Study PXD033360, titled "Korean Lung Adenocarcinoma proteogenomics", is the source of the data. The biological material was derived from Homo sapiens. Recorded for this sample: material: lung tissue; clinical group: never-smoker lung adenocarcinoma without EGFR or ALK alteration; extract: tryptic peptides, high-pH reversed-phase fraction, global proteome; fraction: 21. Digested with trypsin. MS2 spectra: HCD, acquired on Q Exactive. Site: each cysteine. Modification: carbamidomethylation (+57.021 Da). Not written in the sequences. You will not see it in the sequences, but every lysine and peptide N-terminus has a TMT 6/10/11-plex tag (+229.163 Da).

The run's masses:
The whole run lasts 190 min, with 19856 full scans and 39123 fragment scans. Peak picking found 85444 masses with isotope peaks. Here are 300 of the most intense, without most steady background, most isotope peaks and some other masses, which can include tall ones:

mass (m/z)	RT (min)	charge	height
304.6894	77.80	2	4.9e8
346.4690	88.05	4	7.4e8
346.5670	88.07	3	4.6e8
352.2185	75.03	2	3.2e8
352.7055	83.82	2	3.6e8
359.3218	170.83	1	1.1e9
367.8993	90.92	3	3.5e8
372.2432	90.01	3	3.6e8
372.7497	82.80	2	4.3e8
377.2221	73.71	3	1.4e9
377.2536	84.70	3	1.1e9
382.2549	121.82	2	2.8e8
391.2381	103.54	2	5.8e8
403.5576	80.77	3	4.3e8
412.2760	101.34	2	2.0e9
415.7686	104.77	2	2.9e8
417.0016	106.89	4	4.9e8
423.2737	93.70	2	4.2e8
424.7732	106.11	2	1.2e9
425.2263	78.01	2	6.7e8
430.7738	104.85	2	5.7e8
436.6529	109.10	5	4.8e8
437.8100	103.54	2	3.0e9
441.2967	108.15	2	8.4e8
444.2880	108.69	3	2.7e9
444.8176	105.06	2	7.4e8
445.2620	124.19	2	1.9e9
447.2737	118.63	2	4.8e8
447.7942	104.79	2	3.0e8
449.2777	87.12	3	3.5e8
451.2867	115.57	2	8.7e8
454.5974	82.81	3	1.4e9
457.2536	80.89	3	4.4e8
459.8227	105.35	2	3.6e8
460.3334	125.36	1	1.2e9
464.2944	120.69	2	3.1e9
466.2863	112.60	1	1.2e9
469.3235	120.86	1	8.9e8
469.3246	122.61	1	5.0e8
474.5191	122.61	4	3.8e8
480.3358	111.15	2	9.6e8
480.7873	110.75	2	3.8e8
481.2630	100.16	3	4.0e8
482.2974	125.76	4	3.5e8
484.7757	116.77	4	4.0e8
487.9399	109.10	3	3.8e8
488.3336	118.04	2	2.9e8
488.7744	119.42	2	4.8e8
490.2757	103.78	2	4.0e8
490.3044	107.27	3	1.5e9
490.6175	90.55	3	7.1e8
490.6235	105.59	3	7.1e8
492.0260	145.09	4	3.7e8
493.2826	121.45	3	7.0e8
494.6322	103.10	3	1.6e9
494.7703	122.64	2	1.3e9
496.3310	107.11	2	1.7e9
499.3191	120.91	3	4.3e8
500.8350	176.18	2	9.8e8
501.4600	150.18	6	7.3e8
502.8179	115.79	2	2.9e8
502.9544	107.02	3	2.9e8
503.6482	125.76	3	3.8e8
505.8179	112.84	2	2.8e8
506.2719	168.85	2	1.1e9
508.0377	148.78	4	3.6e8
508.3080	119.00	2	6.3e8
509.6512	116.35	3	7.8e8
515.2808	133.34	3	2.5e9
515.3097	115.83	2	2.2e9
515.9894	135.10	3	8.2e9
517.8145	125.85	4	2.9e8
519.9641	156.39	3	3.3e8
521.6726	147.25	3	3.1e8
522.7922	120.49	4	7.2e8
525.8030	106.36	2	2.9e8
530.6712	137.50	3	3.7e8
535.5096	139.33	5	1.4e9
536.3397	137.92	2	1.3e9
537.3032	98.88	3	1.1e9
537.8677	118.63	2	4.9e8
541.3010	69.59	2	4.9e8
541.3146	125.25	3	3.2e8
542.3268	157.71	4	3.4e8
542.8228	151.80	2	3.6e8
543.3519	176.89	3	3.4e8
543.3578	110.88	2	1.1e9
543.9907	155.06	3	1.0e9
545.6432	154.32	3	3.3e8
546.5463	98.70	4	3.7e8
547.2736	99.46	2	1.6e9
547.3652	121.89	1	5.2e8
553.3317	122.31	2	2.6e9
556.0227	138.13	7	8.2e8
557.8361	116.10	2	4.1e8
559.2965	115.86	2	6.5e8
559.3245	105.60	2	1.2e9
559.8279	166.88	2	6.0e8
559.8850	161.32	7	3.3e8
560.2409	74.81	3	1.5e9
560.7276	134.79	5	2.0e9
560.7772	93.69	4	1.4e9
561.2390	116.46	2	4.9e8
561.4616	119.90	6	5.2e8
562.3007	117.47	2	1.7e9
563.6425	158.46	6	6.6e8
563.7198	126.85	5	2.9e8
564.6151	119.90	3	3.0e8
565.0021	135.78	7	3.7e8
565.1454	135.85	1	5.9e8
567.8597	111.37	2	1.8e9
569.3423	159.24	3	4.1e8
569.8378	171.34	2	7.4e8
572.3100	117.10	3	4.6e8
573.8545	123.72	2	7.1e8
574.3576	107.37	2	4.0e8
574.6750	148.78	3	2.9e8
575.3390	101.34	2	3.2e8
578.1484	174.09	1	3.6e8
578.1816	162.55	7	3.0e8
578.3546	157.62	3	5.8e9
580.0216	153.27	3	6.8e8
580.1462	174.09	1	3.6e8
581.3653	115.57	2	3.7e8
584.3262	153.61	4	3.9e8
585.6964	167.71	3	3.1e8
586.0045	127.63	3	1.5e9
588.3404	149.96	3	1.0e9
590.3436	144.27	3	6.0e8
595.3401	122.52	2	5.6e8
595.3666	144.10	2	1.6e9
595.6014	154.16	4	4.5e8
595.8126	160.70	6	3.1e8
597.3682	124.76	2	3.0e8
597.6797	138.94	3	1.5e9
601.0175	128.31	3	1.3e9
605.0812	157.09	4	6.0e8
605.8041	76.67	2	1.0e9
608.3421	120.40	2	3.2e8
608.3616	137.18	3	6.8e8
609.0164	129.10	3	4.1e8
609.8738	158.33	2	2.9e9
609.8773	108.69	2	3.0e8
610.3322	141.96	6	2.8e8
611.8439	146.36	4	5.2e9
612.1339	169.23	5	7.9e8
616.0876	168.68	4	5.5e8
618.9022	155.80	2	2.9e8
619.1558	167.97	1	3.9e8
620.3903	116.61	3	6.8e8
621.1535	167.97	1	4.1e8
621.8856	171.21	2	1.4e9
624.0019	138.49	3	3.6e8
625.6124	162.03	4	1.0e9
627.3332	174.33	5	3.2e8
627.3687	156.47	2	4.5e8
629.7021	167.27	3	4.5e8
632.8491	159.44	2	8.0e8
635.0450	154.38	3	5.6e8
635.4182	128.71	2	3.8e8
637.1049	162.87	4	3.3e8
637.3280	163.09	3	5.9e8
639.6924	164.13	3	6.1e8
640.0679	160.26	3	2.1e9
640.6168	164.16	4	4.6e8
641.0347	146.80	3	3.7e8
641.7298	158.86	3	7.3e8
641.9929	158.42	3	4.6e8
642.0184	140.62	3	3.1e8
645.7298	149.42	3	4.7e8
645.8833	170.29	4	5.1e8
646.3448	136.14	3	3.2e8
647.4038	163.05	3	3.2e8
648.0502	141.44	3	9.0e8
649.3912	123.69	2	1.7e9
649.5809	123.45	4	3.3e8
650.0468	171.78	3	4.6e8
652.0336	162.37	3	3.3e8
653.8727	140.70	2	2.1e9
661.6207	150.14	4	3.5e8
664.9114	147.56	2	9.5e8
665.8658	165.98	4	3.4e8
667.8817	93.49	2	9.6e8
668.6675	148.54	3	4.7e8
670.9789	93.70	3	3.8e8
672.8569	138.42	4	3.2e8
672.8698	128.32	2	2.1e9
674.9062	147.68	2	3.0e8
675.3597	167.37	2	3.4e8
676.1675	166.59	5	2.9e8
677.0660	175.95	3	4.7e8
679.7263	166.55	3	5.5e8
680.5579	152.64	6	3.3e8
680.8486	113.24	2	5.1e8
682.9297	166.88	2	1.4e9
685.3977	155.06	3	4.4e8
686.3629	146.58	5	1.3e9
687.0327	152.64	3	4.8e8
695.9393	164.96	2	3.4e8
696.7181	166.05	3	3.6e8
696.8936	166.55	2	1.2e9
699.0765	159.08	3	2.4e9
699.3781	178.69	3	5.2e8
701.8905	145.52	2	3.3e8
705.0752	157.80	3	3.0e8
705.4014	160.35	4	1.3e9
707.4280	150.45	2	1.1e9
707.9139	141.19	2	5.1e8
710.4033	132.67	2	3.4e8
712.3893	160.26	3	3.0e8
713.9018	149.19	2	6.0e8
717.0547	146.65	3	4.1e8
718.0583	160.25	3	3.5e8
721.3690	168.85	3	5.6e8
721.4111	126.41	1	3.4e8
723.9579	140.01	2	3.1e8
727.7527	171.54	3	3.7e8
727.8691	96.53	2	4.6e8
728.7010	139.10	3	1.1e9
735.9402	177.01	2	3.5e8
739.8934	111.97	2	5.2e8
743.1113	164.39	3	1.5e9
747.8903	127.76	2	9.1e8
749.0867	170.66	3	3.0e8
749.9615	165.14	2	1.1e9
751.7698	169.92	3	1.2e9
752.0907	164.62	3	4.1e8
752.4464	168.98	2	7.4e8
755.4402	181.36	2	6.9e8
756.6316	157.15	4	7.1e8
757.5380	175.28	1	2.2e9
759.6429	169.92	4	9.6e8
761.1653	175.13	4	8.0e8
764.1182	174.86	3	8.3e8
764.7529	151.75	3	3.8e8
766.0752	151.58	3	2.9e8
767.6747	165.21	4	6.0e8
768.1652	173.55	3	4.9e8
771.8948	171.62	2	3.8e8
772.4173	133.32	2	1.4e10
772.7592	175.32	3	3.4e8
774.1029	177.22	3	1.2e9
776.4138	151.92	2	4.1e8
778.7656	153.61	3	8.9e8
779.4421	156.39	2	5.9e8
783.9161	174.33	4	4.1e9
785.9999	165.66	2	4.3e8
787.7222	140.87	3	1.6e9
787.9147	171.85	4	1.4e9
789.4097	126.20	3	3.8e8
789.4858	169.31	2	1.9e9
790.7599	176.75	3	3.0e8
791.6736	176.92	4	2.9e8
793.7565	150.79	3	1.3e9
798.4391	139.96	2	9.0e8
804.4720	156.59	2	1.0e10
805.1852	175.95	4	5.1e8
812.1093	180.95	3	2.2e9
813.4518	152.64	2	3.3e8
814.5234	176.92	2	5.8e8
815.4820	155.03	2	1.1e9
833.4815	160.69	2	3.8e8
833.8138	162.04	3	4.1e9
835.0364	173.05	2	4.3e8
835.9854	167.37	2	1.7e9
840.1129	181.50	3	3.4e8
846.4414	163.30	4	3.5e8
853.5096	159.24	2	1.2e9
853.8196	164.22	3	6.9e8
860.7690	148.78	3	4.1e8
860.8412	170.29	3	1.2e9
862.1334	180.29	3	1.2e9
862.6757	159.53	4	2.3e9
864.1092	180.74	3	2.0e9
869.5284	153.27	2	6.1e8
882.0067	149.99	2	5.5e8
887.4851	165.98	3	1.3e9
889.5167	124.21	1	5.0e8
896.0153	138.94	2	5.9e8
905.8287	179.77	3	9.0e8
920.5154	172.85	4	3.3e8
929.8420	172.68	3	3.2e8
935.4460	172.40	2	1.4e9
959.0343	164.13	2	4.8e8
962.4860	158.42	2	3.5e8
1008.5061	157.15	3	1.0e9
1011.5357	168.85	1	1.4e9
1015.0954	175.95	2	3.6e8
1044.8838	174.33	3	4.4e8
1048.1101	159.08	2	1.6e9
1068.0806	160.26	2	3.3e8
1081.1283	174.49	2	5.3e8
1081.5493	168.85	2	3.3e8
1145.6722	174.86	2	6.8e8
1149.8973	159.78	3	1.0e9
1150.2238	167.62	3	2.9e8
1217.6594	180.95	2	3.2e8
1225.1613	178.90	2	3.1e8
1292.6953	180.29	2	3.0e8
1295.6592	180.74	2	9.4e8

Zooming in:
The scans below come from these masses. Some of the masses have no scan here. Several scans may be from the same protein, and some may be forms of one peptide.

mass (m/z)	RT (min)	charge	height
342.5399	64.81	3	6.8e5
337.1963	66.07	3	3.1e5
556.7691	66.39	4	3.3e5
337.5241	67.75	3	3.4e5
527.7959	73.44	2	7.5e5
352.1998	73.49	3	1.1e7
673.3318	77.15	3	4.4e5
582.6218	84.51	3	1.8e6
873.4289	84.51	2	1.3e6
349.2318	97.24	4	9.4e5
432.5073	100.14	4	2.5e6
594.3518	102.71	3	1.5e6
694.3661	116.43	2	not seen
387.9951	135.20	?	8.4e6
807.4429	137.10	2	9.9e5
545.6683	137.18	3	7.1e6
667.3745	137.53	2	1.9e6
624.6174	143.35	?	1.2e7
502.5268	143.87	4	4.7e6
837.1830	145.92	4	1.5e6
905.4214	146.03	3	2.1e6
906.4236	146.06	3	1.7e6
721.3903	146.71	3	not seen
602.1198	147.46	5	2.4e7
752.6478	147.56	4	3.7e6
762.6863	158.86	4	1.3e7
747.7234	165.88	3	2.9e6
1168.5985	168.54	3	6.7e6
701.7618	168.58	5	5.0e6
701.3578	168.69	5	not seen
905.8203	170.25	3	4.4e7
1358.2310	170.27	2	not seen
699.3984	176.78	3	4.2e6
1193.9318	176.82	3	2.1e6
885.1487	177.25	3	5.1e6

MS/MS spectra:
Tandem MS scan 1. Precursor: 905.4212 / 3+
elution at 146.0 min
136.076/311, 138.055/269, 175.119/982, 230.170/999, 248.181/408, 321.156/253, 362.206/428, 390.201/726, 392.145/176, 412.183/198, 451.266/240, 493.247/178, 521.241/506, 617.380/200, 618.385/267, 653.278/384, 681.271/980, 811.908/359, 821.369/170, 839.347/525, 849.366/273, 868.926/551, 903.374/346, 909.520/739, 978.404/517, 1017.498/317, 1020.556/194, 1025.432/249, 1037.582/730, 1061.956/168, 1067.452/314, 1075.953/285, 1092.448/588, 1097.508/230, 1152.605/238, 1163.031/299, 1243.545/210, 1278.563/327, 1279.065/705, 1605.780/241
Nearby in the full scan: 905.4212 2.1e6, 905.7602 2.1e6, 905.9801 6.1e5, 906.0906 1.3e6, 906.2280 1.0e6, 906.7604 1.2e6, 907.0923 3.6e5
First choice: CMCPAENPGCRDQPFTILYR
Probability correct: 0.99
Not ruled out: none
Fragment annotation: 136.076 imm(Y); 175.119 y1; 230.170 tag ion; 321.156 y2-17; 362.206 a1; 390.201 b1; 412.183 int. PAEN; 451.266 y3; 493.247 a2; 521.241 b2; 653.278 a3; 681.271 b3; 811.908 y13^2+; 821.369 a5; 839.347 b12^2+; 849.366 b5; 868.926 y14^2+; 903.374 b13^2+; 909.520 y7; 978.404 b6; 1017.498 y17^2+; 1020.556 y8-17; 1025.432 b15^2+; 1037.582 y8; 1067.452 b16-17^2+; 1075.953 b16^2+; 1092.448 b7; 1097.508 y18^2+; 1152.605 y9; 1163.031 y19^2+; 1605.780 y13-17

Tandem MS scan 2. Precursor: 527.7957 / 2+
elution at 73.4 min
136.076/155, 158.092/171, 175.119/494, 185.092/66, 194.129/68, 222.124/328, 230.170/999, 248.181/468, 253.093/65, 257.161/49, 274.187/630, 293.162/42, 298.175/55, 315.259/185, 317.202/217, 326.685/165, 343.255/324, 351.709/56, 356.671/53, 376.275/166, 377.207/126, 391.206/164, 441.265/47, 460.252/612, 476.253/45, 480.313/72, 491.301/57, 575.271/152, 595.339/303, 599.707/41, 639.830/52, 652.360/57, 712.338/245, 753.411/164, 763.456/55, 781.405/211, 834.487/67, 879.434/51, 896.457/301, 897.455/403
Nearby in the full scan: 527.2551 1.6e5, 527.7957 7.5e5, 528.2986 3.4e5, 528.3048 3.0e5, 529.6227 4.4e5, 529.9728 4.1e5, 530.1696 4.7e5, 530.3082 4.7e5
First choice: IHDGEVR
Probability correct: 0.99
Not ruled out: none
Fragment annotation: 158.092 y1-17; 175.119 y1; 230.170 tag ion; 253.093 int. HD; 257.161 y2-17; 274.187 y2; 315.259 a1; 326.685 b4^2+; 343.255 b1; 356.671 y6^2+; 391.206 b5^2+; 460.252 y4; 480.313 b2; 595.339 b3; 652.360 b4; 712.338 y6; 753.411 a5; 781.405 b5

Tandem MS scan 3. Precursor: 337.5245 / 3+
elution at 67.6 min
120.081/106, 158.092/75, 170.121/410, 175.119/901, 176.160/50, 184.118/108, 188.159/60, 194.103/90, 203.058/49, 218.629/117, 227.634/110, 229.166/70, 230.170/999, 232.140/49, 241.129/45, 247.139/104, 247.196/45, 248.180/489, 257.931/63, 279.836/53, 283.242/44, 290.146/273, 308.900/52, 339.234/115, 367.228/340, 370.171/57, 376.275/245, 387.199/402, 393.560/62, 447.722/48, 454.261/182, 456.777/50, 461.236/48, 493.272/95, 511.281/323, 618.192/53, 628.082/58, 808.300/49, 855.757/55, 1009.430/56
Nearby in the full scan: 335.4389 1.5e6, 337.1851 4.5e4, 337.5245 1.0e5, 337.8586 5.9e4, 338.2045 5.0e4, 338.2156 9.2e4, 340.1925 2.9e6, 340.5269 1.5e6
First choice: HSVAPDR
Probability correct: 0.30
Not ruled out: HSVADPR (0.15)
Fragment annotation, assuming the first: 158.092 y1-17; 175.119 y1; 184.118 b1^2+; 194.103 y3^2+; 218.629 b2-18^2+; 227.634 b2^2+; 230.170 tag ion; 290.146 y2; 339.234 a1; 367.228 b1; 370.171 y3-17; 387.199 y3; 454.261 b2

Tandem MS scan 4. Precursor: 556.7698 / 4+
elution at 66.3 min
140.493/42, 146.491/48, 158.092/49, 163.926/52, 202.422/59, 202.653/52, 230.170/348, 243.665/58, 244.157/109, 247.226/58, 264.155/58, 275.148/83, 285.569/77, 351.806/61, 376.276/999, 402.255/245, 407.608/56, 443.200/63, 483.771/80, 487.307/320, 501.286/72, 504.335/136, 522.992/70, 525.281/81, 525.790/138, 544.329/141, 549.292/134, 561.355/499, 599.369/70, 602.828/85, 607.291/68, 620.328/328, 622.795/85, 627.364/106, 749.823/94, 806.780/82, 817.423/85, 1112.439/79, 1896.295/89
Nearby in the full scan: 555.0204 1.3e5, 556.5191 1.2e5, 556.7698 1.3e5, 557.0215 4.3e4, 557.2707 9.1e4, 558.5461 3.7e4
First choice: no peptide assigned

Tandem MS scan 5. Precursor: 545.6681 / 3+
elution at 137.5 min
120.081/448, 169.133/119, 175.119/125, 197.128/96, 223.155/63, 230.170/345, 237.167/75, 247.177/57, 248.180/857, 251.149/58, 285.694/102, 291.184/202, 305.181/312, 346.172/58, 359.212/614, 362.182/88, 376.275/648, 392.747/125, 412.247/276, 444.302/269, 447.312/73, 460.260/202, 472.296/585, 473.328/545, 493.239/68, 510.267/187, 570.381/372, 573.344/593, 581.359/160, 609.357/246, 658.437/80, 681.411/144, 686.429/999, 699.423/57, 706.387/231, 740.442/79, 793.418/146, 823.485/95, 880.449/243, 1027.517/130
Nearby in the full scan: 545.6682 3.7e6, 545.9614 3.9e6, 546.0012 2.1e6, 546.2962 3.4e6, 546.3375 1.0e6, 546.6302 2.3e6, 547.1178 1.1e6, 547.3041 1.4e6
First choice: ETLLHLEPPK
Probability correct: 0.99
Not ruled out: none
Fragment annotation: 223.155 int. LH-28; 230.170 tag ion; 237.167 y2^2+; 251.149 int. LH; 285.694 y3^2+; 359.212 b1; 376.275 y1; 412.247 b5^2+; 460.260 b2; 473.328 y2; 570.381 y3; 573.344 b3; 658.437 a4; 681.411 y4-18; 686.429 b4; 699.423 y4; 823.485 b5

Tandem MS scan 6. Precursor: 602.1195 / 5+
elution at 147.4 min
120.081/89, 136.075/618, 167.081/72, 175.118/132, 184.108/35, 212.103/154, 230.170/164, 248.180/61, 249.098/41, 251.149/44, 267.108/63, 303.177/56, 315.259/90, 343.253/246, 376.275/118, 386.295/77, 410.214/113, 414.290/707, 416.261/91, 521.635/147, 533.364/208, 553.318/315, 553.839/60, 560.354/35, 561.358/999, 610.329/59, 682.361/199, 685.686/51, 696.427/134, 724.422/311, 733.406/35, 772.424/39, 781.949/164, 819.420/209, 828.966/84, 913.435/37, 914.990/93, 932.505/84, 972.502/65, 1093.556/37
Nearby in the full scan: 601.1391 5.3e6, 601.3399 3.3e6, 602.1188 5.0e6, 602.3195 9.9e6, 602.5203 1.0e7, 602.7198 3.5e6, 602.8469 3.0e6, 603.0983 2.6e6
First choice: LAFYPNQDGDILRDQVLHEHIQR
Probability correct: 0.99
Not ruled out: none
Fragment annotation: 120.081 imm(F); 136.075 imm(Y); 175.118 y1; 184.108 int. PN-28; 212.103 int. PN; 230.170 tag ion; 249.098 int. HE-18; 251.149 int. LH; 267.108 int. HE; 303.177 y2; 315.259 a1; 343.253 b1; 386.295 a2; 410.214 y6^2+; 414.290 b2; 416.261 y3; 533.364 a3; 553.318 y4; 561.358 b3; 610.329 y15^3+; 682.361 y5; 696.427 a4; 724.422 b4; 772.424 y12^2+; 819.420 y6; 828.966 y13^2+; 914.990 y15^2+; 932.505 y7; 972.502 y16^2+; 1093.556 y18^2+

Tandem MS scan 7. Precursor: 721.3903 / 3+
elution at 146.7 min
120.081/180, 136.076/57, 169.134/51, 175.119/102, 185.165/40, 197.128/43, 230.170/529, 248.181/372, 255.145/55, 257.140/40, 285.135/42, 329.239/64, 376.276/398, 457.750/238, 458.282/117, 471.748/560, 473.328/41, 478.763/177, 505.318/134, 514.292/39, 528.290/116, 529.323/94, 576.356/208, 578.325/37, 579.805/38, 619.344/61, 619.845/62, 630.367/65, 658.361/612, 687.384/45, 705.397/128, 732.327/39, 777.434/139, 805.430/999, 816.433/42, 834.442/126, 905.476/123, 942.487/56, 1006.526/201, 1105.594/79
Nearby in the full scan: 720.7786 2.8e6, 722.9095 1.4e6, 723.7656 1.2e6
First choice: VEAEFHLVTAEEAEK with an M+2 precursor
Probability correct: 0.99
Not ruled out: none
Fragment annotation: 120.081 imm(F); 230.170 tag ion; 257.140 int. FH-28; 285.135 int. FH; 329.239 b1; 376.276 y1; 458.282 b2; 471.748 b6^2+; 505.318 y2; 528.290 b7^2+; 529.323 b3; 576.356 y3; 619.344 b9-18^2+; 619.845 b9-18^2+ 13C; 630.367 a4; 658.361 b4; 687.384 y4-18; 705.397 y4; 777.434 a5; 805.430 b5; 816.433 y12^2+; 834.442 y5; 905.476 y6; 942.487 b6; 1006.526 y7; 1105.594 y8

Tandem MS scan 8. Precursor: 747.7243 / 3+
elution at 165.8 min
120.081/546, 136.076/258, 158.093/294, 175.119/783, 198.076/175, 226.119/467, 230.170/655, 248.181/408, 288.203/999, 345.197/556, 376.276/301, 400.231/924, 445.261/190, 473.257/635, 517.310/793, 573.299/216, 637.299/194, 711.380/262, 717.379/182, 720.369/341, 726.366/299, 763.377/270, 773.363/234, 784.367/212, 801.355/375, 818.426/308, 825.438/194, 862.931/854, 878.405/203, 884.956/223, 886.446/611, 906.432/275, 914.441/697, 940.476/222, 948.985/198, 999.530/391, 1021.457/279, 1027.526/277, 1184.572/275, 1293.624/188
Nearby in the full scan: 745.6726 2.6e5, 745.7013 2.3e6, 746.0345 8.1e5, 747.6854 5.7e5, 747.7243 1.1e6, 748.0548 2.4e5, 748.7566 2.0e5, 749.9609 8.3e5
First choice: DQPFTILYRDMDVVSGR
Probability correct: 0.99
Not ruled out: none
Fragment annotation: 120.081 imm(F); 136.076 imm(Y); 158.093 y1-17; 175.119 y1; 226.119 int. QP; 230.170 tag ion; 345.197 b1; 400.231 y4-18; 445.261 a2; 473.257 b2; 517.310 y5; 717.379 b4; 763.377 y7; 818.426 b5; 862.931 b12^2+; 878.405 y8; 884.956 y15^2+; 940.476 y16-17^2+; 948.985 y16^2+; 1293.624 y11-17

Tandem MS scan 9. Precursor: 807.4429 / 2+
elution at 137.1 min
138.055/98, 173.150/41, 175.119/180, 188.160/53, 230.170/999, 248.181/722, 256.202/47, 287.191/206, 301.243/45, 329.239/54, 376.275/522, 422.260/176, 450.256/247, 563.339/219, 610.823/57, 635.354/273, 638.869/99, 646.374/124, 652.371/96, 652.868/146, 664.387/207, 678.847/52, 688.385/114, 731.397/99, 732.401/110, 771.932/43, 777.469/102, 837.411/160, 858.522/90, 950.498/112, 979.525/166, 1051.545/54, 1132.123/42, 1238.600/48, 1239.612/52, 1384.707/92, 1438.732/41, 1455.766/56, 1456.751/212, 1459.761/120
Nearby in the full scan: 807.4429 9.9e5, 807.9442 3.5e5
First choice: GYLTLSDSGDK
Probability correct: 0.99
Not ruled out: none
Fragment annotation: 230.170 tag ion; 287.191 b1; 376.275 y1; 422.260 a2; 450.256 b2; 563.339 b3; 635.354 y4; 646.374 b4-18; 664.387 b4; 777.469 b5; 837.411 y6; 950.498 y7; 979.525 b7; 1051.545 y8; 1238.600 b10; 1239.612 b10 13C

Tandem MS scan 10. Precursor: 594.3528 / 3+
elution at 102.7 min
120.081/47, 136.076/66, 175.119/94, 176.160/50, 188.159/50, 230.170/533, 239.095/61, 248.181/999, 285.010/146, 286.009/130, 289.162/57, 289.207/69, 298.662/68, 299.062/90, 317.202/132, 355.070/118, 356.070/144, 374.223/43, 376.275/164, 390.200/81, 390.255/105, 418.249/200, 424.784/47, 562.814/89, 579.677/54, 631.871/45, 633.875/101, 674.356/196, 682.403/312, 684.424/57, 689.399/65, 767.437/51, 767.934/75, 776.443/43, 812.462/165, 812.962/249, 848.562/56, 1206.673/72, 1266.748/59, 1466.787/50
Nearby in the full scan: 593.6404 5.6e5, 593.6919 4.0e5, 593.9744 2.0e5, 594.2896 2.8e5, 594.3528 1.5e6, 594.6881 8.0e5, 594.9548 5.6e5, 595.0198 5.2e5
First choice: STRRLYAQ[+0.9840]AQK
Probability correct: 0.25
Not ruled out: STRRLYAQAQ[+0.9840]K (0.10)
Fragment annotation, assuming the first: 136.076 imm(Y); 230.170 tag ion; 289.207 a1; 317.202 b1; 376.275 y1; 390.255 a2; 418.249 b2; 682.403 y9^2+; 1206.673 b8

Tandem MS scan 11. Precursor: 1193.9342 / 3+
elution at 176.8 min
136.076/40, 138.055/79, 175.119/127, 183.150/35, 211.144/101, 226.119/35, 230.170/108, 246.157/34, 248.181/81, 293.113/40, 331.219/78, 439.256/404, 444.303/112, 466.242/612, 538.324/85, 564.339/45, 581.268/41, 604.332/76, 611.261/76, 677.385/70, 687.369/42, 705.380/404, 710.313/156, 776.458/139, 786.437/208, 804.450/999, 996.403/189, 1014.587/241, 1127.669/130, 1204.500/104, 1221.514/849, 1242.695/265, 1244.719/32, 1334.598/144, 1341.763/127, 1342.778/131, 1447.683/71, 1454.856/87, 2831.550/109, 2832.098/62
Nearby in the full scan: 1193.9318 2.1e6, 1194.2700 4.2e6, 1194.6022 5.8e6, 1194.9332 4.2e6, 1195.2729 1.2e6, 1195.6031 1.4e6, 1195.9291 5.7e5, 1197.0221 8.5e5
First choice: TICTVPLIDVINGNTYEIIPQGGGDEDGYAR
Probability correct: 0.99
Not ruled out: none
Fragment annotation: 136.076 imm(Y); 175.119 y1; 183.150 int. PL-28; 211.144 int. PL; 226.119 int. PQ; 230.170 tag ion; 246.157 y2; 293.113 int. YE; 331.219 b1; 439.256 int. PLID; 444.303 b2; 466.242 y4; 538.324 int. PLIDV; 581.268 y5; 604.332 b3; 611.261 y12^2+; 677.385 a4; 687.369 b4-18; 705.380 b4; 710.313 y6; 776.458 a5; 786.437 b5-18; 804.450 b5; 996.403 y10; 1014.587 b7; 1127.669 b8; 1221.514 y12; 1242.695 b9; 1334.598 y13; 1341.763 b10; 1342.778 b10 13C; 1447.683 y14; 1454.856 b11

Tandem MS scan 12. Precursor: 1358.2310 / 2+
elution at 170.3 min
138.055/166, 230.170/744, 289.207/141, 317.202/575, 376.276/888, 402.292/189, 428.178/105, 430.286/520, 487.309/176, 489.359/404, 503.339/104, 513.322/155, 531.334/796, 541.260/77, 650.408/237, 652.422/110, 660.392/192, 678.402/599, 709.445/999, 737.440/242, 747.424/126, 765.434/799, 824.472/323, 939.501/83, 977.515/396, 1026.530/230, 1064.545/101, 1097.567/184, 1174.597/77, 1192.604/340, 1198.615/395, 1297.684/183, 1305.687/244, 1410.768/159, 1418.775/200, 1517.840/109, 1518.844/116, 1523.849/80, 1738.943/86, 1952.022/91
First choice: SLTFSPDSQLLVTASDDGYIK
Probability correct: 0.99
Not ruled out: none
Fragment annotation: 230.170 tag ion; 289.207 a1; 317.202 b1; 376.276 y1; 402.292 a2; 428.178 int. PDSQ; 430.286 b2; 489.359 y2; 503.339 a3; 513.322 b3-18; 531.334 b3; 541.260 int. PDSQL; 650.408 a4; 652.422 y3; 660.392 b4-18; 678.402 b4; 709.445 y4; 737.440 a5; 747.424 b5-18; 765.434 b5; 824.472 y5; 939.501 y6; 977.515 b7; 1026.530 y7; 1064.545 b8; 1097.567 y8; 1174.597 b9-18; 1192.604 b9; 1198.615 y9; 1297.684 y10; 1305.687 b10; 1410.768 y11; 1418.775 b11; 1517.840 b12; 1518.844 b12 13C; 1523.849 y12; 1738.943 y14

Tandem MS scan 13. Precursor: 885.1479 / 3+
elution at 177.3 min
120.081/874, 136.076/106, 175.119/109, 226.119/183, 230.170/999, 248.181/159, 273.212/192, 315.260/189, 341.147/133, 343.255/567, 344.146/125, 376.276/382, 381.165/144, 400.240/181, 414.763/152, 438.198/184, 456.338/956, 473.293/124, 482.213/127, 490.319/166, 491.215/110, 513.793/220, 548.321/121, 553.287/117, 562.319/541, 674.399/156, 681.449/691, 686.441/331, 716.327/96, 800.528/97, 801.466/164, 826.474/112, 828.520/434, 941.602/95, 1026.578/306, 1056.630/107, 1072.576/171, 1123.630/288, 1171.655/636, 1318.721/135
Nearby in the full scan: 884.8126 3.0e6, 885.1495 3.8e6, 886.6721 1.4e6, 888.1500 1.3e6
First choice: ILPQFLDDFFPPQDIM[+15.9949]NK with an M+1 precursor
Probability correct: 0.80
Not ruled out: ILPQFLDDFFPP[+15.9949]QDIMNK with an M+1 precursor (0.10); ILPQFLDDFFP[+15.9949]PQDIMNK with an M+1 precursor (0.10)
Fragment annotation, assuming the first: 120.081 imm(F); 226.119 int. PQ; 230.170 tag ion; 315.260 a1; 341.147 int. PQD; 343.255 b1; 344.146 int. LDD; 376.276 y1; 438.198 int. PPQD; 456.338 b2; 473.293 y2-17; 490.319 y2; 491.215 int. FLDD; 681.449 b4; 686.441 y4-64; 716.327 int. PQFLDD; 800.528 a5; 801.466 y5-64; 828.520 b5; 941.602 b6; 1026.578 y7-64; 1056.630 b7; 1123.630 y8-64; 1171.655 b8; 1318.721 b9

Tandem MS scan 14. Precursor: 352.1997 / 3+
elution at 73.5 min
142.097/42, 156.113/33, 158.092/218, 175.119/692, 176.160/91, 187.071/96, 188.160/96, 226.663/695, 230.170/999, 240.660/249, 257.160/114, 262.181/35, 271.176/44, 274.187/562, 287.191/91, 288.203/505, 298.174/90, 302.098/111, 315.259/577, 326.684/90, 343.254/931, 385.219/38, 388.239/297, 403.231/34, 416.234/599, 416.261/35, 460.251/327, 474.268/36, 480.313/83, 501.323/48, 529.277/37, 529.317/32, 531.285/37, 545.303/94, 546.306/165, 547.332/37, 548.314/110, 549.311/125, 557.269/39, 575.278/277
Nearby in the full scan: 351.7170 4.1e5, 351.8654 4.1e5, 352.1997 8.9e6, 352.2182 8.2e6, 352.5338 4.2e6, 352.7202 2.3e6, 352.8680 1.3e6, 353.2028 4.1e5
The same neutral mass as scan 2, in a different charge state and at about the same time. The peaks in common include scan 2's b1, b2, b4^2+, y1, y2 and y4.
First choice: IHDGEVR
Probability correct: 0.99
Not ruled out: none
Fragment annotation: 158.092 y1-17; 175.119 y1; 187.071 int. GE; 230.170 tag ion; 240.660 b2^2+; 257.160 y2-17; 274.187 y2; 298.174 b3^2+; 302.098 int. DGE; 315.259 a1; 326.684 b4^2+; 343.254 b1; 385.219 y3-18; 403.231 y3; 460.251 y4; 480.313 b2; 557.269 y5-18; 575.278 y5

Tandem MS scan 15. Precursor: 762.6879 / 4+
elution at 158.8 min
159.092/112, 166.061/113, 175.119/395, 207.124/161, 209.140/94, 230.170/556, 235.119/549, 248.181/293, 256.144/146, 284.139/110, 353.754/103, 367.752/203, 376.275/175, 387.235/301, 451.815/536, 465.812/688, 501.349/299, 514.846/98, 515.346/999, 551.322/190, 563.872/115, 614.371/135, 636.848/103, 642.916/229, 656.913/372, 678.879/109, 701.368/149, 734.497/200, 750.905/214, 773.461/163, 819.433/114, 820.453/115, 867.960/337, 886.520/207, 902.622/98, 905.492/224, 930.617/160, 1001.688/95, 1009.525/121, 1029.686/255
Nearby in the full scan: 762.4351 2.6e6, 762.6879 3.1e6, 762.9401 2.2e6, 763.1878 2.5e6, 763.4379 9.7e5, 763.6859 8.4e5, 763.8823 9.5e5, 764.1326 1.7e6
First choice: FKPVVPWPHVEGVEVDLESIRR with an M+1 precursor
Probability correct: 0.99
Not ruled out: none
Fragment annotation: 159.092 imm(W); 175.119 y1; 207.124 int. PH-28; 230.170 tag ion; 235.119 int. PH; 256.144 int. PW-28; 284.139 int. PW; 367.752 b2^2+; 387.235 y6^2+; 465.812 b4^2+; 515.346 b5^2+; 563.872 b6^2+; 636.848 y11^2+; 656.913 b7^2+; 701.368 y12^2+; 734.497 b2; 750.905 y13^2+; 773.461 y6; 819.433 y14^2+; 867.960 y15^2+; 902.622 a4; 930.617 b4; 1001.688 a5; 1009.525 y17^2+; 1029.686 b5

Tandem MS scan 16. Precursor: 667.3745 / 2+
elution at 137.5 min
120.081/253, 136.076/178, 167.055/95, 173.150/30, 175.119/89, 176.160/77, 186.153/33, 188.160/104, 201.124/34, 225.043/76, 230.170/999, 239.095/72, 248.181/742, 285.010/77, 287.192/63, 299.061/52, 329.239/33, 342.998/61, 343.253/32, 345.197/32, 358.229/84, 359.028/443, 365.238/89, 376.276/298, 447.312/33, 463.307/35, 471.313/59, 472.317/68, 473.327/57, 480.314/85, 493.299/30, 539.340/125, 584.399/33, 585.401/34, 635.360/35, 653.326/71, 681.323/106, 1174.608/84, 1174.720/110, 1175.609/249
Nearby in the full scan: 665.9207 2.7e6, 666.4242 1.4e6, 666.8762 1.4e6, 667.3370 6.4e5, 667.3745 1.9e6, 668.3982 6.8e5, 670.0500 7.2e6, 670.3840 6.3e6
First choice: GSFCIYK with an M+1 precursor
Probability correct: 0.55
Not ruled out: none
Fragment annotation: 120.081 imm(F); 136.076 imm(Y); 230.170 tag ion; 287.192 b1; 376.276 y1; 493.299 a3; 539.340 y2; 653.326 a4; 681.323 b4

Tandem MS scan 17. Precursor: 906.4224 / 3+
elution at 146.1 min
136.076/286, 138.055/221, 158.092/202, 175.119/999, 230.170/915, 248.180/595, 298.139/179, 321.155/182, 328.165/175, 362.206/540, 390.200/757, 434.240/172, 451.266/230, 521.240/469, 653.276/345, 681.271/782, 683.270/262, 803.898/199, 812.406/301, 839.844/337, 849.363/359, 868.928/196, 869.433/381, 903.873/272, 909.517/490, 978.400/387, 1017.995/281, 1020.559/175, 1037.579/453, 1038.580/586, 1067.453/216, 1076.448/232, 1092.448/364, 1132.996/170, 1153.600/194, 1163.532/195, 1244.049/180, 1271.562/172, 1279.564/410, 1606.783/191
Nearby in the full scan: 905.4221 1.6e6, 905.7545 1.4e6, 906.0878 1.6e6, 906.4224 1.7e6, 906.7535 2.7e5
First choice: CMCPAENPGCRDQ[+0.9840]PFTILYR with an M+2 precursor
Probability correct: 0.75
Not ruled out: CMCPAENPGCRDQPFTILYR with an M+3 precursor (0.10)
Fragment annotation, assuming the first: 136.076 imm(Y); 158.092 y1-17; 175.119 y1; 230.170 tag ion; 298.139 int. PAE; 321.155 y2-17; 362.206 a1; 390.200 b1; 434.240 y3-17; 451.266 y3; 521.240 b2; 653.276 a3; 681.271 b3; 803.898 y13-17^2+; 812.406 y13^2+; 849.363 b5; 869.433 y14^2+; 903.873 b13^2+; 909.517 y7; 978.400 b6; 1017.995 y17^2+; 1020.559 y8-18; 1038.580 y8; 1067.453 b16-18^2+; 1076.448 b16^2+; 1092.448 b7; 1132.996 b17^2+; 1153.600 y9; 1163.532 y19^2+; 1606.783 y13-17

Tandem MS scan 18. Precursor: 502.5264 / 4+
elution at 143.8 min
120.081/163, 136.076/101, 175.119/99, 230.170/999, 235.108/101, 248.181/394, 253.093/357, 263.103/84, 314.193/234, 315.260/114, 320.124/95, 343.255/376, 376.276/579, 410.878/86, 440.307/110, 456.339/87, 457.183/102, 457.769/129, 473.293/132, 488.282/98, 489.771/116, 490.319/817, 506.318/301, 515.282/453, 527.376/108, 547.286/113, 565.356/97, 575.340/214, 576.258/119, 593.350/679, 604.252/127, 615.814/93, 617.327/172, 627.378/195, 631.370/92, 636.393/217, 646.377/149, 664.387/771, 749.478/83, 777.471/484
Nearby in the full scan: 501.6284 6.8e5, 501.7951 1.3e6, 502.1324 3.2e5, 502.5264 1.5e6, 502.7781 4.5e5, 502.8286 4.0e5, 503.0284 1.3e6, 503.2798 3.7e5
First choice: LYSAIHDFGFHNK
Probability correct: 0.99
Not ruled out: none
Fragment annotation: 120.081 imm(F); 136.076 imm(Y); 230.170 tag ion; 235.108 int. DF-28; 253.093 int. HD; 263.103 int. DF; 314.193 y3^2+; 315.260 a1; 320.124 int. DFG; 343.255 b1; 376.276 y1; 410.878 y8^3+; 457.183 int. HDFG; 457.769 b6^2+; 473.293 y2-17; 489.771 y6^2+; 490.319 y2; 506.318 b2; 515.282 b7^2+; 547.286 y7^2+; 565.356 a3; 575.340 b3-18; 593.350 b3; 615.814 y8^2+; 617.327 b9^2+; 627.378 y3; 636.393 a4; 646.377 b4-18; 664.387 b4; 749.478 a5; 777.471 b5

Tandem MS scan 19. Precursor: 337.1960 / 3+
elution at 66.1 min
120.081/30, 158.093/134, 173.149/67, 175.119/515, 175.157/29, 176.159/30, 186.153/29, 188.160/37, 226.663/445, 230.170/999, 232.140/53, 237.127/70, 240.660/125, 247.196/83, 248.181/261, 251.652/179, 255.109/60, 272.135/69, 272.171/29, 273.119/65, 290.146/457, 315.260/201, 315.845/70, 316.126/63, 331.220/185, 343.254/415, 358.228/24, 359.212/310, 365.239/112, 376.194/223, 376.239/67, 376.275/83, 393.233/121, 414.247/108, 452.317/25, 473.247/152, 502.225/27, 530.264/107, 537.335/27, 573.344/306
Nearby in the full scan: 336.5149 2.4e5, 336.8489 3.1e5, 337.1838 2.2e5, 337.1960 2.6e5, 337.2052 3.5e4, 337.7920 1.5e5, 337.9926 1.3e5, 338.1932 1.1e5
First choice: LHGPSNR
Probability correct: 0.98
Not ruled out: none
Fragment annotation: 158.093 y1-17; 175.119 y1; 230.170 tag ion; 237.127 y4^2+; 240.660 b2^2+; 272.135 y2-17; 315.260 a1; 343.254 b1; 376.194 y3; 452.317 a2; 473.247 y4; 530.264 y5; 537.335 b3

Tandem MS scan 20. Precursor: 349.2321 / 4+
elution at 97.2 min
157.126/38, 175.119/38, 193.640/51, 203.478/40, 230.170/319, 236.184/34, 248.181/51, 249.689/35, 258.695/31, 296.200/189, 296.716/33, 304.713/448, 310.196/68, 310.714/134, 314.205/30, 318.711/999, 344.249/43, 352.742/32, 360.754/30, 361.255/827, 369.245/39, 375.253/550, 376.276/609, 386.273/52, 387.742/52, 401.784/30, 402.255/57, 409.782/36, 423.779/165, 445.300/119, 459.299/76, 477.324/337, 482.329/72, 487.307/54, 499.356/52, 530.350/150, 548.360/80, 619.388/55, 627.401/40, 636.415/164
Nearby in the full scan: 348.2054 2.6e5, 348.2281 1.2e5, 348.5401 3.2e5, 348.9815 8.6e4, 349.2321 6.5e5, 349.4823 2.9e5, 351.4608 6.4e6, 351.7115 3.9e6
First choice: RIHLPATK
Probability correct: 0.99
Not ruled out: none
Fragment annotation: 193.640 b1^2+; 230.170 tag ion; 310.196 b3-17^2+; 314.205 y4-18^2+; 318.711 b3^2+; 375.253 b4^2+; 376.276 y1; 386.273 b1; 423.779 b5^2+; 459.299 b6^2+; 477.324 y2; 482.329 b2-17; 499.356 b2; 530.350 y3-18; 548.360 y3; 619.388 b3-17; 627.401 y4-18; 636.415 b3

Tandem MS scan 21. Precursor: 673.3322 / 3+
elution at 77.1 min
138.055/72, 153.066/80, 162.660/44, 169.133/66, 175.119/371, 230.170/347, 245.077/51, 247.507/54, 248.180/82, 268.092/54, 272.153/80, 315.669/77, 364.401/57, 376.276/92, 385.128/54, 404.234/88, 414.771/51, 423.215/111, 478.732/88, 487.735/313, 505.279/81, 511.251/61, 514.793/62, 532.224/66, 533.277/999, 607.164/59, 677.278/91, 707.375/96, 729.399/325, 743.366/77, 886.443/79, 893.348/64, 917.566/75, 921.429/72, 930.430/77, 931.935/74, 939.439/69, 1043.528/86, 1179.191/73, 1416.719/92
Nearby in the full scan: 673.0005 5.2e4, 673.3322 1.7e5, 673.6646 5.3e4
First choice: SSEPVQADESQSPRDR with an M+1 precursor
Probability correct: 0.99
Not ruled out: none
Fragment annotation: 175.119 y1; 230.170 tag ion; 245.077 int. DE; 272.153 y4^2+; 315.669 y5^2+; 404.234 b2; 423.215 y7^2+; 478.732 y8-18^2+; 487.735 y8^2+; 505.279 a3; 511.251 int. PVQAD; 533.277 b3; 729.399 b5; 1043.528 b8

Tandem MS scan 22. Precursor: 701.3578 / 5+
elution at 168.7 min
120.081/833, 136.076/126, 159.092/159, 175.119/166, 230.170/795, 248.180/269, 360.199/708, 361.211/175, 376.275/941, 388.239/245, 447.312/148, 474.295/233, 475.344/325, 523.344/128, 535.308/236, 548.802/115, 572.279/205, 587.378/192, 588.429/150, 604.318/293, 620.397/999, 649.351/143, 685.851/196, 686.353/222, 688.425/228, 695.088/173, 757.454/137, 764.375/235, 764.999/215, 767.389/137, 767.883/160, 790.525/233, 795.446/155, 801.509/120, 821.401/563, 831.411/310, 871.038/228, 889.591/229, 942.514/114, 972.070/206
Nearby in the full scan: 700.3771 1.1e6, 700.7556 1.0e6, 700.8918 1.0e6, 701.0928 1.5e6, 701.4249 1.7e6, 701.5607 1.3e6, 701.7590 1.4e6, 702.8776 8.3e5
First choice: GTFNDGFQIEVQGHTDELWGLATHPFK
Probability correct: 0.90
Not ruled out: none
Fragment annotation: 120.081 imm(F); 159.092 imm(W); 230.170 tag ion; 376.275 y1; 388.239 b2; 523.344 y2; 535.308 b3; 620.397 y3; 649.351 b4; 757.454 y4; 764.375 b5; 821.401 b6

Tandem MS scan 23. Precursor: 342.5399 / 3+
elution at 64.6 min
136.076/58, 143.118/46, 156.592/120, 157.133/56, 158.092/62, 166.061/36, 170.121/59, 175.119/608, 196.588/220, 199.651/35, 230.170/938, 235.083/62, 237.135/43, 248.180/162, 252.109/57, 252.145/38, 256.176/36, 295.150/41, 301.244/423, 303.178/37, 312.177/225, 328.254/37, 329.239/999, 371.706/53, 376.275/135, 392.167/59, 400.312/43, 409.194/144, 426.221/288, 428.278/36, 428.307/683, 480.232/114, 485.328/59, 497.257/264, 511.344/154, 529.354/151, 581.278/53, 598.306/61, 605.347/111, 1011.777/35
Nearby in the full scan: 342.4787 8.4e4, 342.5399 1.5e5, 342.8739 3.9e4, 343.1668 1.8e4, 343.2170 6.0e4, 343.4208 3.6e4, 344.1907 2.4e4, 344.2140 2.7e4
First choice: VVTANHR
Probability correct: 0.99
Not ruled out: none
Fragment annotation: 156.592 y2^2+; 158.092 y1-17; 175.119 y1; 230.170 tag ion; 252.109 int. NH; 295.150 y2-17; 301.244 a1; 312.177 y2; 329.239 b1; 400.312 a2; 409.194 y3-17; 426.221 y3; 428.307 b2; 480.232 y4-17; 497.257 y4; 511.344 b3-18; 529.354 b3; 581.278 y5-17; 598.306 y5

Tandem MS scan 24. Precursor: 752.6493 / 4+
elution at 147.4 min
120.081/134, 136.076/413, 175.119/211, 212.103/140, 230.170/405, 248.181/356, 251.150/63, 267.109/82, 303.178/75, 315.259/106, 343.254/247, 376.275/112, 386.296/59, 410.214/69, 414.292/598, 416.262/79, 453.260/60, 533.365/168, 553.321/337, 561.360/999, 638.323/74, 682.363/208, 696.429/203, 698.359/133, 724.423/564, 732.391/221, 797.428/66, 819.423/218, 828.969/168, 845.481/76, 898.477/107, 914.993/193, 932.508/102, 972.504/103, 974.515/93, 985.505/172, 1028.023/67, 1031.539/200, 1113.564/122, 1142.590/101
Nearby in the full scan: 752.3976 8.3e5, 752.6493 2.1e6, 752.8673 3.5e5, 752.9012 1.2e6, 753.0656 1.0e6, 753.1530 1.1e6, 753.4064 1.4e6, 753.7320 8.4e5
First choice: LAFYPNQDGDILRDQVLHEHIQR with an M+1 precursor
Probability correct: 0.98
Not ruled out: none
Fragment annotation: 120.081 imm(F); 136.076 imm(Y); 175.119 y1; 212.103 int. PN; 230.170 tag ion; 251.150 int. LH; 267.109 int. HE; 303.178 y2; 315.259 a1; 343.254 b1; 386.296 a2; 410.214 y6^2+; 414.292 b2; 416.262 y3; 533.365 a3; 553.321 y4; 561.360 b3; 682.363 y5; 696.429 a4; 724.423 b4; 819.423 y6; 828.969 y13^2+; 914.993 y15^2+; 932.508 y7; 972.504 y16^2+; 1028.023 y17-17^2+

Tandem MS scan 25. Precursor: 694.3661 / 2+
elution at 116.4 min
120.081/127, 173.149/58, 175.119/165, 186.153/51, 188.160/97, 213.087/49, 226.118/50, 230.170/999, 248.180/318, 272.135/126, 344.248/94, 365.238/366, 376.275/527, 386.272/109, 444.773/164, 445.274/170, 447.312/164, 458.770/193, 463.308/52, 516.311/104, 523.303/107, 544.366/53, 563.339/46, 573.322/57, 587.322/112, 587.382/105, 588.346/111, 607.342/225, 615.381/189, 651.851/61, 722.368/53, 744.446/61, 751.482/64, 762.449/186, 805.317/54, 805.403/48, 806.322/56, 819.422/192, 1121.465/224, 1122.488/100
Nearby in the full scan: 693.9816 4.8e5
First choice: none found

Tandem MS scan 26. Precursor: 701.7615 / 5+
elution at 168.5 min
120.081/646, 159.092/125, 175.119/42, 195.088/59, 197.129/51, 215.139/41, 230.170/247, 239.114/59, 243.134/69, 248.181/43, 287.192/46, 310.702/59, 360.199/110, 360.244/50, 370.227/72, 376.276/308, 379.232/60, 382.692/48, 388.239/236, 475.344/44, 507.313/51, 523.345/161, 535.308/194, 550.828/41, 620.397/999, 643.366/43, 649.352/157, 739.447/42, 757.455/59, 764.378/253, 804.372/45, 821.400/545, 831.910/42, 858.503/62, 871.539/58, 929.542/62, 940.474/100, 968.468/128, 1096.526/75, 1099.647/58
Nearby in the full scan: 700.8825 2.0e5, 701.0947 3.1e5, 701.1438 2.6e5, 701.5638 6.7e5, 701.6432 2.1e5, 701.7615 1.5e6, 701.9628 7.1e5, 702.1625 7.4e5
First choice: GTFNDGFQIEVQGHTDELWGLATHPFK with an M+2 precursor
Probability correct: 0.95
Not ruled out: none
Fragment annotation: 120.081 imm(F); 159.092 imm(W); 195.088 int. GH; 215.139 int. IE-28; 230.170 tag ion; 239.114 int. HT; 243.134 int. IE; 287.192 b1; 310.702 y3^2+; 360.244 a2; 370.227 b2-18; 376.276 y1; 379.232 y4^2+; 388.239 b2; 507.313 a3; 523.345 y2; 535.308 b3; 620.397 y3; 643.366 y9^2+; 649.352 b4; 739.447 y4-18; 757.455 y4; 764.378 b5; 804.372 b6-17; 821.400 b6; 858.503 y5; 929.542 y6; 940.474 a7; 968.468 b7; 1096.526 b8; 1099.647 y8

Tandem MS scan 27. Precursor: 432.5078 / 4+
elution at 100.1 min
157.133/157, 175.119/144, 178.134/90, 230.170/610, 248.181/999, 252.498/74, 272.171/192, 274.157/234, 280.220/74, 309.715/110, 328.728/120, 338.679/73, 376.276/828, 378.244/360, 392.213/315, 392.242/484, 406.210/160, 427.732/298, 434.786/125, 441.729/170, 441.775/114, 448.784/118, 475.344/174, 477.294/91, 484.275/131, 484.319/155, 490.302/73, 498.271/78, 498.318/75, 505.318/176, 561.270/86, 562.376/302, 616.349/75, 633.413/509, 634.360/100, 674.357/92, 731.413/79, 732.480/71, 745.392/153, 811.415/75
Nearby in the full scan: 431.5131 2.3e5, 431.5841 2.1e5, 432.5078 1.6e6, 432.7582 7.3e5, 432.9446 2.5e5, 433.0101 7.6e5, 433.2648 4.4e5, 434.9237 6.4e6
First choice: LAISEDHVASVK
Probability correct: 0.90
Not ruled out: none
Fragment annotation: 230.170 tag ion; 376.276 y1; 475.344 y2; 484.275 y7-17^2+; 498.271 b7^2+; 562.376 y3; 633.413 y4; 732.480 y5

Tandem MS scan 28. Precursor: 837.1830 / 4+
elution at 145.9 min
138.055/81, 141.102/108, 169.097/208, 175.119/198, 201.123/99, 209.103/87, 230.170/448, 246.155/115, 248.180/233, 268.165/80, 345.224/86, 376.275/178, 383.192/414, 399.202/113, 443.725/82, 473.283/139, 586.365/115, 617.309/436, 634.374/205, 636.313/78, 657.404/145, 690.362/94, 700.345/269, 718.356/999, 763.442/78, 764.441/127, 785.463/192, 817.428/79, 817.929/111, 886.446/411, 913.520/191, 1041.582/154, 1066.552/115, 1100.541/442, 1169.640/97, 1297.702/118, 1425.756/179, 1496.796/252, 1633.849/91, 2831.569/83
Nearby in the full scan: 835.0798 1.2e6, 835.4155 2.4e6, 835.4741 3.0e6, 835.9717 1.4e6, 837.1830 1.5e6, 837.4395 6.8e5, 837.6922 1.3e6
First choice: SNGETPAVDIGAADLAHAQQQQQQALQVAR with an M+1 precursor
Probability correct: 0.99
Not ruled out: none
Fragment annotation: 141.102 int. PA-28; 169.097 int. PA; 175.119 y1; 209.103 int. AH; 230.170 tag ion; 246.155 y2; 268.165 int. PAV; 345.224 y3; 383.192 int. PAVD; 473.283 y4; 586.365 y5; 617.309 b4; 657.404 y6; 690.362 a5; 700.345 b5-18; 718.356 b5; 785.463 y7; 817.428 y14^2+; 817.929 y14^2+ 13C; 886.446 b7; 913.520 y8; 1041.582 y9; 1066.552 y20^2+; 1100.541 b9; 1169.640 y10; 1297.702 y11; 1425.756 y12; 1496.796 y13; 1633.849 y14

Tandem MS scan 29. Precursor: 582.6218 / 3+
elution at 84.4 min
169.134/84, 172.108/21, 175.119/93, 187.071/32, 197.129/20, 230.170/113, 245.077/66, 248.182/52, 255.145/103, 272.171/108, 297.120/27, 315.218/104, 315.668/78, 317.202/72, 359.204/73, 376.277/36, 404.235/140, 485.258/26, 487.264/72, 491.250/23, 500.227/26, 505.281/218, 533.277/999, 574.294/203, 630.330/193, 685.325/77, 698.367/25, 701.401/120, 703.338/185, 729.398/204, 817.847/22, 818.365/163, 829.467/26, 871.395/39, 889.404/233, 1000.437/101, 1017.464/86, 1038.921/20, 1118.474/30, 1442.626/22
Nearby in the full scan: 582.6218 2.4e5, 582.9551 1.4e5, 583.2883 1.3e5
First choice: SSEPVQADESQSPR
Probability correct: 0.99
Not ruled out: none
Fragment annotation: 169.134 int. PV-28; 175.119 y1; 187.071 int. AD; 197.129 int. PV; 230.170 tag ion; 245.077 int. DE; 255.145 y2-17; 272.171 y2; 317.202 b1; 359.204 y3; 404.235 b2; 487.264 y4; 500.227 y9-18^2+; 505.281 a3; 533.277 b3; 574.294 y5; 630.330 b4; 685.325 y6-18; 701.401 a5; 703.338 y6; 729.398 b5; 818.365 y7; 871.395 y8-18; 889.404 y8; 1000.437 y9-17; 1017.464 y9

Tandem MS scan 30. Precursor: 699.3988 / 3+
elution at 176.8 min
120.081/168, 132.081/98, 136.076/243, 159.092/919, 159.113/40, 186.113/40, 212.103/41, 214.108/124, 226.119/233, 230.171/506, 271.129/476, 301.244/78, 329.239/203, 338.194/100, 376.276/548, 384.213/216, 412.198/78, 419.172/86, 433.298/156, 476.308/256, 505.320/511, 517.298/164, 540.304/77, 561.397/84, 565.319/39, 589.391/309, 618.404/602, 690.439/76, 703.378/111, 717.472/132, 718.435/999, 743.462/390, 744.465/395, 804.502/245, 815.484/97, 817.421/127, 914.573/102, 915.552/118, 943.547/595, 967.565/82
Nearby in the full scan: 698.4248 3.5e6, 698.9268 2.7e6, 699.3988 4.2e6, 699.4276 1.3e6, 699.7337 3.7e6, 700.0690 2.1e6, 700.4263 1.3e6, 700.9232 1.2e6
First choice: VFLEPQWYSVLEK
Probability correct: 0.99
Not ruled out: none
Fragment annotation: 120.081 imm(F); 136.076 imm(Y); 159.092 imm(W); 226.119 int. PQ; 230.171 tag ion; 301.244 a1; 329.239 b1; 376.276 y1; 412.198 int. PQW; 476.308 b2; 505.320 y2; 561.397 a3; 589.391 b3; 618.404 y3; 690.439 a4; 717.472 y4; 718.435 b4; 804.502 y5; 815.484 b5; 915.552 a6; 943.547 b6; 967.565 y6

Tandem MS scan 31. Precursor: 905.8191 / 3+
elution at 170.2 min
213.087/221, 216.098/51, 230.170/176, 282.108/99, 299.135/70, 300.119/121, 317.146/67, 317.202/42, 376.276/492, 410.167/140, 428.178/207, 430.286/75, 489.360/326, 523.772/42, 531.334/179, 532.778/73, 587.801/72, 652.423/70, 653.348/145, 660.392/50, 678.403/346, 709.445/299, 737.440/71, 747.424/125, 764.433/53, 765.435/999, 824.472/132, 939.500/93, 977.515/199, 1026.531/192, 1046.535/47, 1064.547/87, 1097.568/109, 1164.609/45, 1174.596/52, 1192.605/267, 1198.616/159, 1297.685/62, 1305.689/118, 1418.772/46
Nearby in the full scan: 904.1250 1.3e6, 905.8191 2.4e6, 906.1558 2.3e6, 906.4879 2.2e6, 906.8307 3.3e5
The same neutral mass as scan 12, in a different charge state and at about the same time. Shared peaks include scan 12's y3, y4, y5, y6, y7, y8, y9 and y10.
First choice: SLTFSPDSQLLVTASDDGYIK
Probability correct: 0.99
Not ruled out: none
Fragment annotation: 213.087 int. PD; 216.098 int. SQ; 230.170 tag ion; 282.108 int. SPD-18; 300.119 int. SPD; 317.202 b1; 376.276 y1; 428.178 int. PDSQ; 430.286 b2; 489.360 y2; 531.334 b3; 652.423 y3; 660.392 b4-18; 678.403 b4; 709.445 y4; 737.440 a5; 747.424 b5-18; 765.435 b5; 824.472 y5; 939.500 y6; 977.515 b7; 1026.531 y7; 1046.535 b8-18; 1064.547 b8; 1097.568 y8; 1164.609 a9; 1174.596 b9-18; 1192.605 b9; 1198.616 y9; 1297.685 y10; 1305.689 b10; 1418.772 b11

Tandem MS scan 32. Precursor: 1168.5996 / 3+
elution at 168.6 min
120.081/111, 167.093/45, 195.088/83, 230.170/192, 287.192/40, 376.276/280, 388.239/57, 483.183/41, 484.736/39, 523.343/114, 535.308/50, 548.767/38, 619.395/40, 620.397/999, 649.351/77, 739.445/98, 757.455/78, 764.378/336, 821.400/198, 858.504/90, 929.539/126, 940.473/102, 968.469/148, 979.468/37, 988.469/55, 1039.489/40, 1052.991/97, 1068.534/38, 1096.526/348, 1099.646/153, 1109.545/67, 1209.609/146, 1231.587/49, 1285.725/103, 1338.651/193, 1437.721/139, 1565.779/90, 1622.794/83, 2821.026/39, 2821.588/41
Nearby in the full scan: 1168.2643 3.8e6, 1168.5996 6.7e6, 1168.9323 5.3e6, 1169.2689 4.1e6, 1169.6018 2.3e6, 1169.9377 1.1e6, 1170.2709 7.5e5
First choice: GTFNDGFQIEVQGHTDELWGLATHPFK with an M+1 precursor
Probability correct: 0.99
Not ruled out: none
Fragment annotation: 120.081 imm(F); 167.093 int. GH-28; 195.088 int. GH; 230.170 tag ion; 287.192 b1; 376.276 y1; 388.239 b2; 483.183 int. HTDE; 523.343 y2; 535.308 b3; 620.397 y3; 649.351 b4; 739.445 y4-18; 757.455 y4; 764.378 b5; 821.400 b6; 858.504 y5; 929.539 y6; 940.473 a7; 968.469 b7; 979.468 b16-18^2+; 988.469 b16^2+; 1052.991 b17^2+; 1068.534 a8; 1096.526 b8; 1099.646 y8; 1209.609 b9; 1285.725 y9; 1338.651 b10; 1437.721 b11; 1565.779 b12; 1622.794 b13

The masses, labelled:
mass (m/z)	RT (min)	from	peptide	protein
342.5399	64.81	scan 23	VVTANHR	GAPVD1 (or a close relative)
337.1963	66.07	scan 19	LHGPSNR	GAPVD1
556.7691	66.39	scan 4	unknown	-
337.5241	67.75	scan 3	HSVAPDR (only a guess)	-
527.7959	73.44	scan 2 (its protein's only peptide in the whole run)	IHDGEVR	FER1L6 (rests on one peptide)
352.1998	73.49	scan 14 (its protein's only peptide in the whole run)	IHDGEVR	FER1L6 (rests on one peptide)
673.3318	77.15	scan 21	SSEPVQADESQSPRDR with an M+1 precursor	TJP3
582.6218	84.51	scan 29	SSEPVQADESQSPR	TJP3
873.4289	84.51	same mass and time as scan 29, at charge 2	SSEPVQADESQSPR	TJP3
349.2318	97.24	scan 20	RIHLPATK	TJP3
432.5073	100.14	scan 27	LAISEDHVASVK	EML4
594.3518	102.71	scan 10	STRRLYAQ[+0.9840]AQK (only a guess)	TJP3, if the peptide is right
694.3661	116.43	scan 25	unknown	-
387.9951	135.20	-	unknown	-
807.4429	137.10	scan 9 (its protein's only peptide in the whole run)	GYLTLSDSGDK	CANT1 (rests on one peptide)
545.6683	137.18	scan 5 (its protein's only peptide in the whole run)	ETLLHLEPPK	HLA-E (rests on one peptide)
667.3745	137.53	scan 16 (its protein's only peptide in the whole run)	GSFCIYK with an M+1 precursor (uncertain)	FER1L6, if the peptide is right (rests on one peptide)
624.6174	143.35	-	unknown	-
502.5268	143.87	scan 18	LYSAIHDFGFHNK	ANXA10
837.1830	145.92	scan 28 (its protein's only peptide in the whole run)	SNGETPAVDIGAADLAHAQQQQQQALQVAR with an M+1 precursor	FOXP1 (rests on one peptide)
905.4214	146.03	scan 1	CMCPAENPGCRDQPFTILYR	FBLN5
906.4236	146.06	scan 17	CMCPAENPGCRDQ[+0.9840]PFTILYR with an M+2 precursor (uncertain)	FBLN5
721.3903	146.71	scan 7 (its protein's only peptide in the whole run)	VEAEFHLVTAEEAEK with an M+2 precursor	FER1L6 (rests on one peptide)
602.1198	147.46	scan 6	LAFYPNQDGDILRDQVLHEHIQR	GAPVD1 (or a close relative)
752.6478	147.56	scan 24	LAFYPNQDGDILRDQVLHEHIQR with an M+1 precursor	GAPVD1 (or a close relative)
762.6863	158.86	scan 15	FKPVVPWPHVEGVEVDLESIRR with an M+1 precursor	GALNT7
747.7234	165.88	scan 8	DQPFTILYRDMDVVSGR	FBLN5
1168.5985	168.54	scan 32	GTFNDGFQIEVQGHTDELWGLATHPFK with an M+1 precursor	EML4
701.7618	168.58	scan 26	GTFNDGFQIEVQGHTDELWGLATHPFK with an M+2 precursor	EML4
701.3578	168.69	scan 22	GTFNDGFQIEVQGHTDELWGLATHPFK	EML4
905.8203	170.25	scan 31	SLTFSPDSQLLVTASDDGYIK	SKIC8
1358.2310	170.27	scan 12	SLTFSPDSQLLVTASDDGYIK	SKIC8
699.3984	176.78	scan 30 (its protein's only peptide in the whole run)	VFLEPQWYSVLEK	FCGR3B (rests on one peptide)
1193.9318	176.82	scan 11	TICTVPLIDVINGNTYEIIPQGGGDEDGYAR	GALNT7
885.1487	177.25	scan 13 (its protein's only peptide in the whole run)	ILPQFLDDFFPPQDIM[+15.9949]NK with an M+1 precursor (site uncertain)	HTT (rests on one peptide)

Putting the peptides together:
- Scans 1, 8 and 17: 2 peptides of Fibulin-5 (FBLN5, Q9UBX5). These scans cover residues 332-359 of its 448 residues.
- Scans 2, 7 and 14: 2 peptides of Fer-1-like protein 6 (FER1L6, Q2WGJ9). These scans cover residues 73-79 and 1766-1780 of its 1857 residues. Scan 16 may belong here too.
- Scans 6, 19, 23 and 24: 3 peptides of Isoform 4 of GTPase-activating protein and VPS9 domain-containing protein 1 (GAPVD1, Q14C86-4). These scans cover residues 555-561, 1289-1311 and 1315-1321 of its 1439 residues. 2 of the peptides could also come from a close relative.
- Scans 11 and 15: 2 peptides of N-acetylgalactosaminyltransferase 7 (GALNT7, Q86SF2). These scans cover residues 66-87 and 323-353 of its 657 residues.
- Scans 20, 21 and 29: 3 peptides of Tight junction protein ZO-3 (TJP3, O95049). These scans cover residues 94-101 and 845-860 of its 919 residues. Scan 10 may belong here too.
- Scans 22, 26, 27 and 32: 2 peptides of Echinoderm microtubule-associated protein-like 4 (EML4, Q9HC35). These scans cover residues 52-63 and 578-604 of its 981 residues.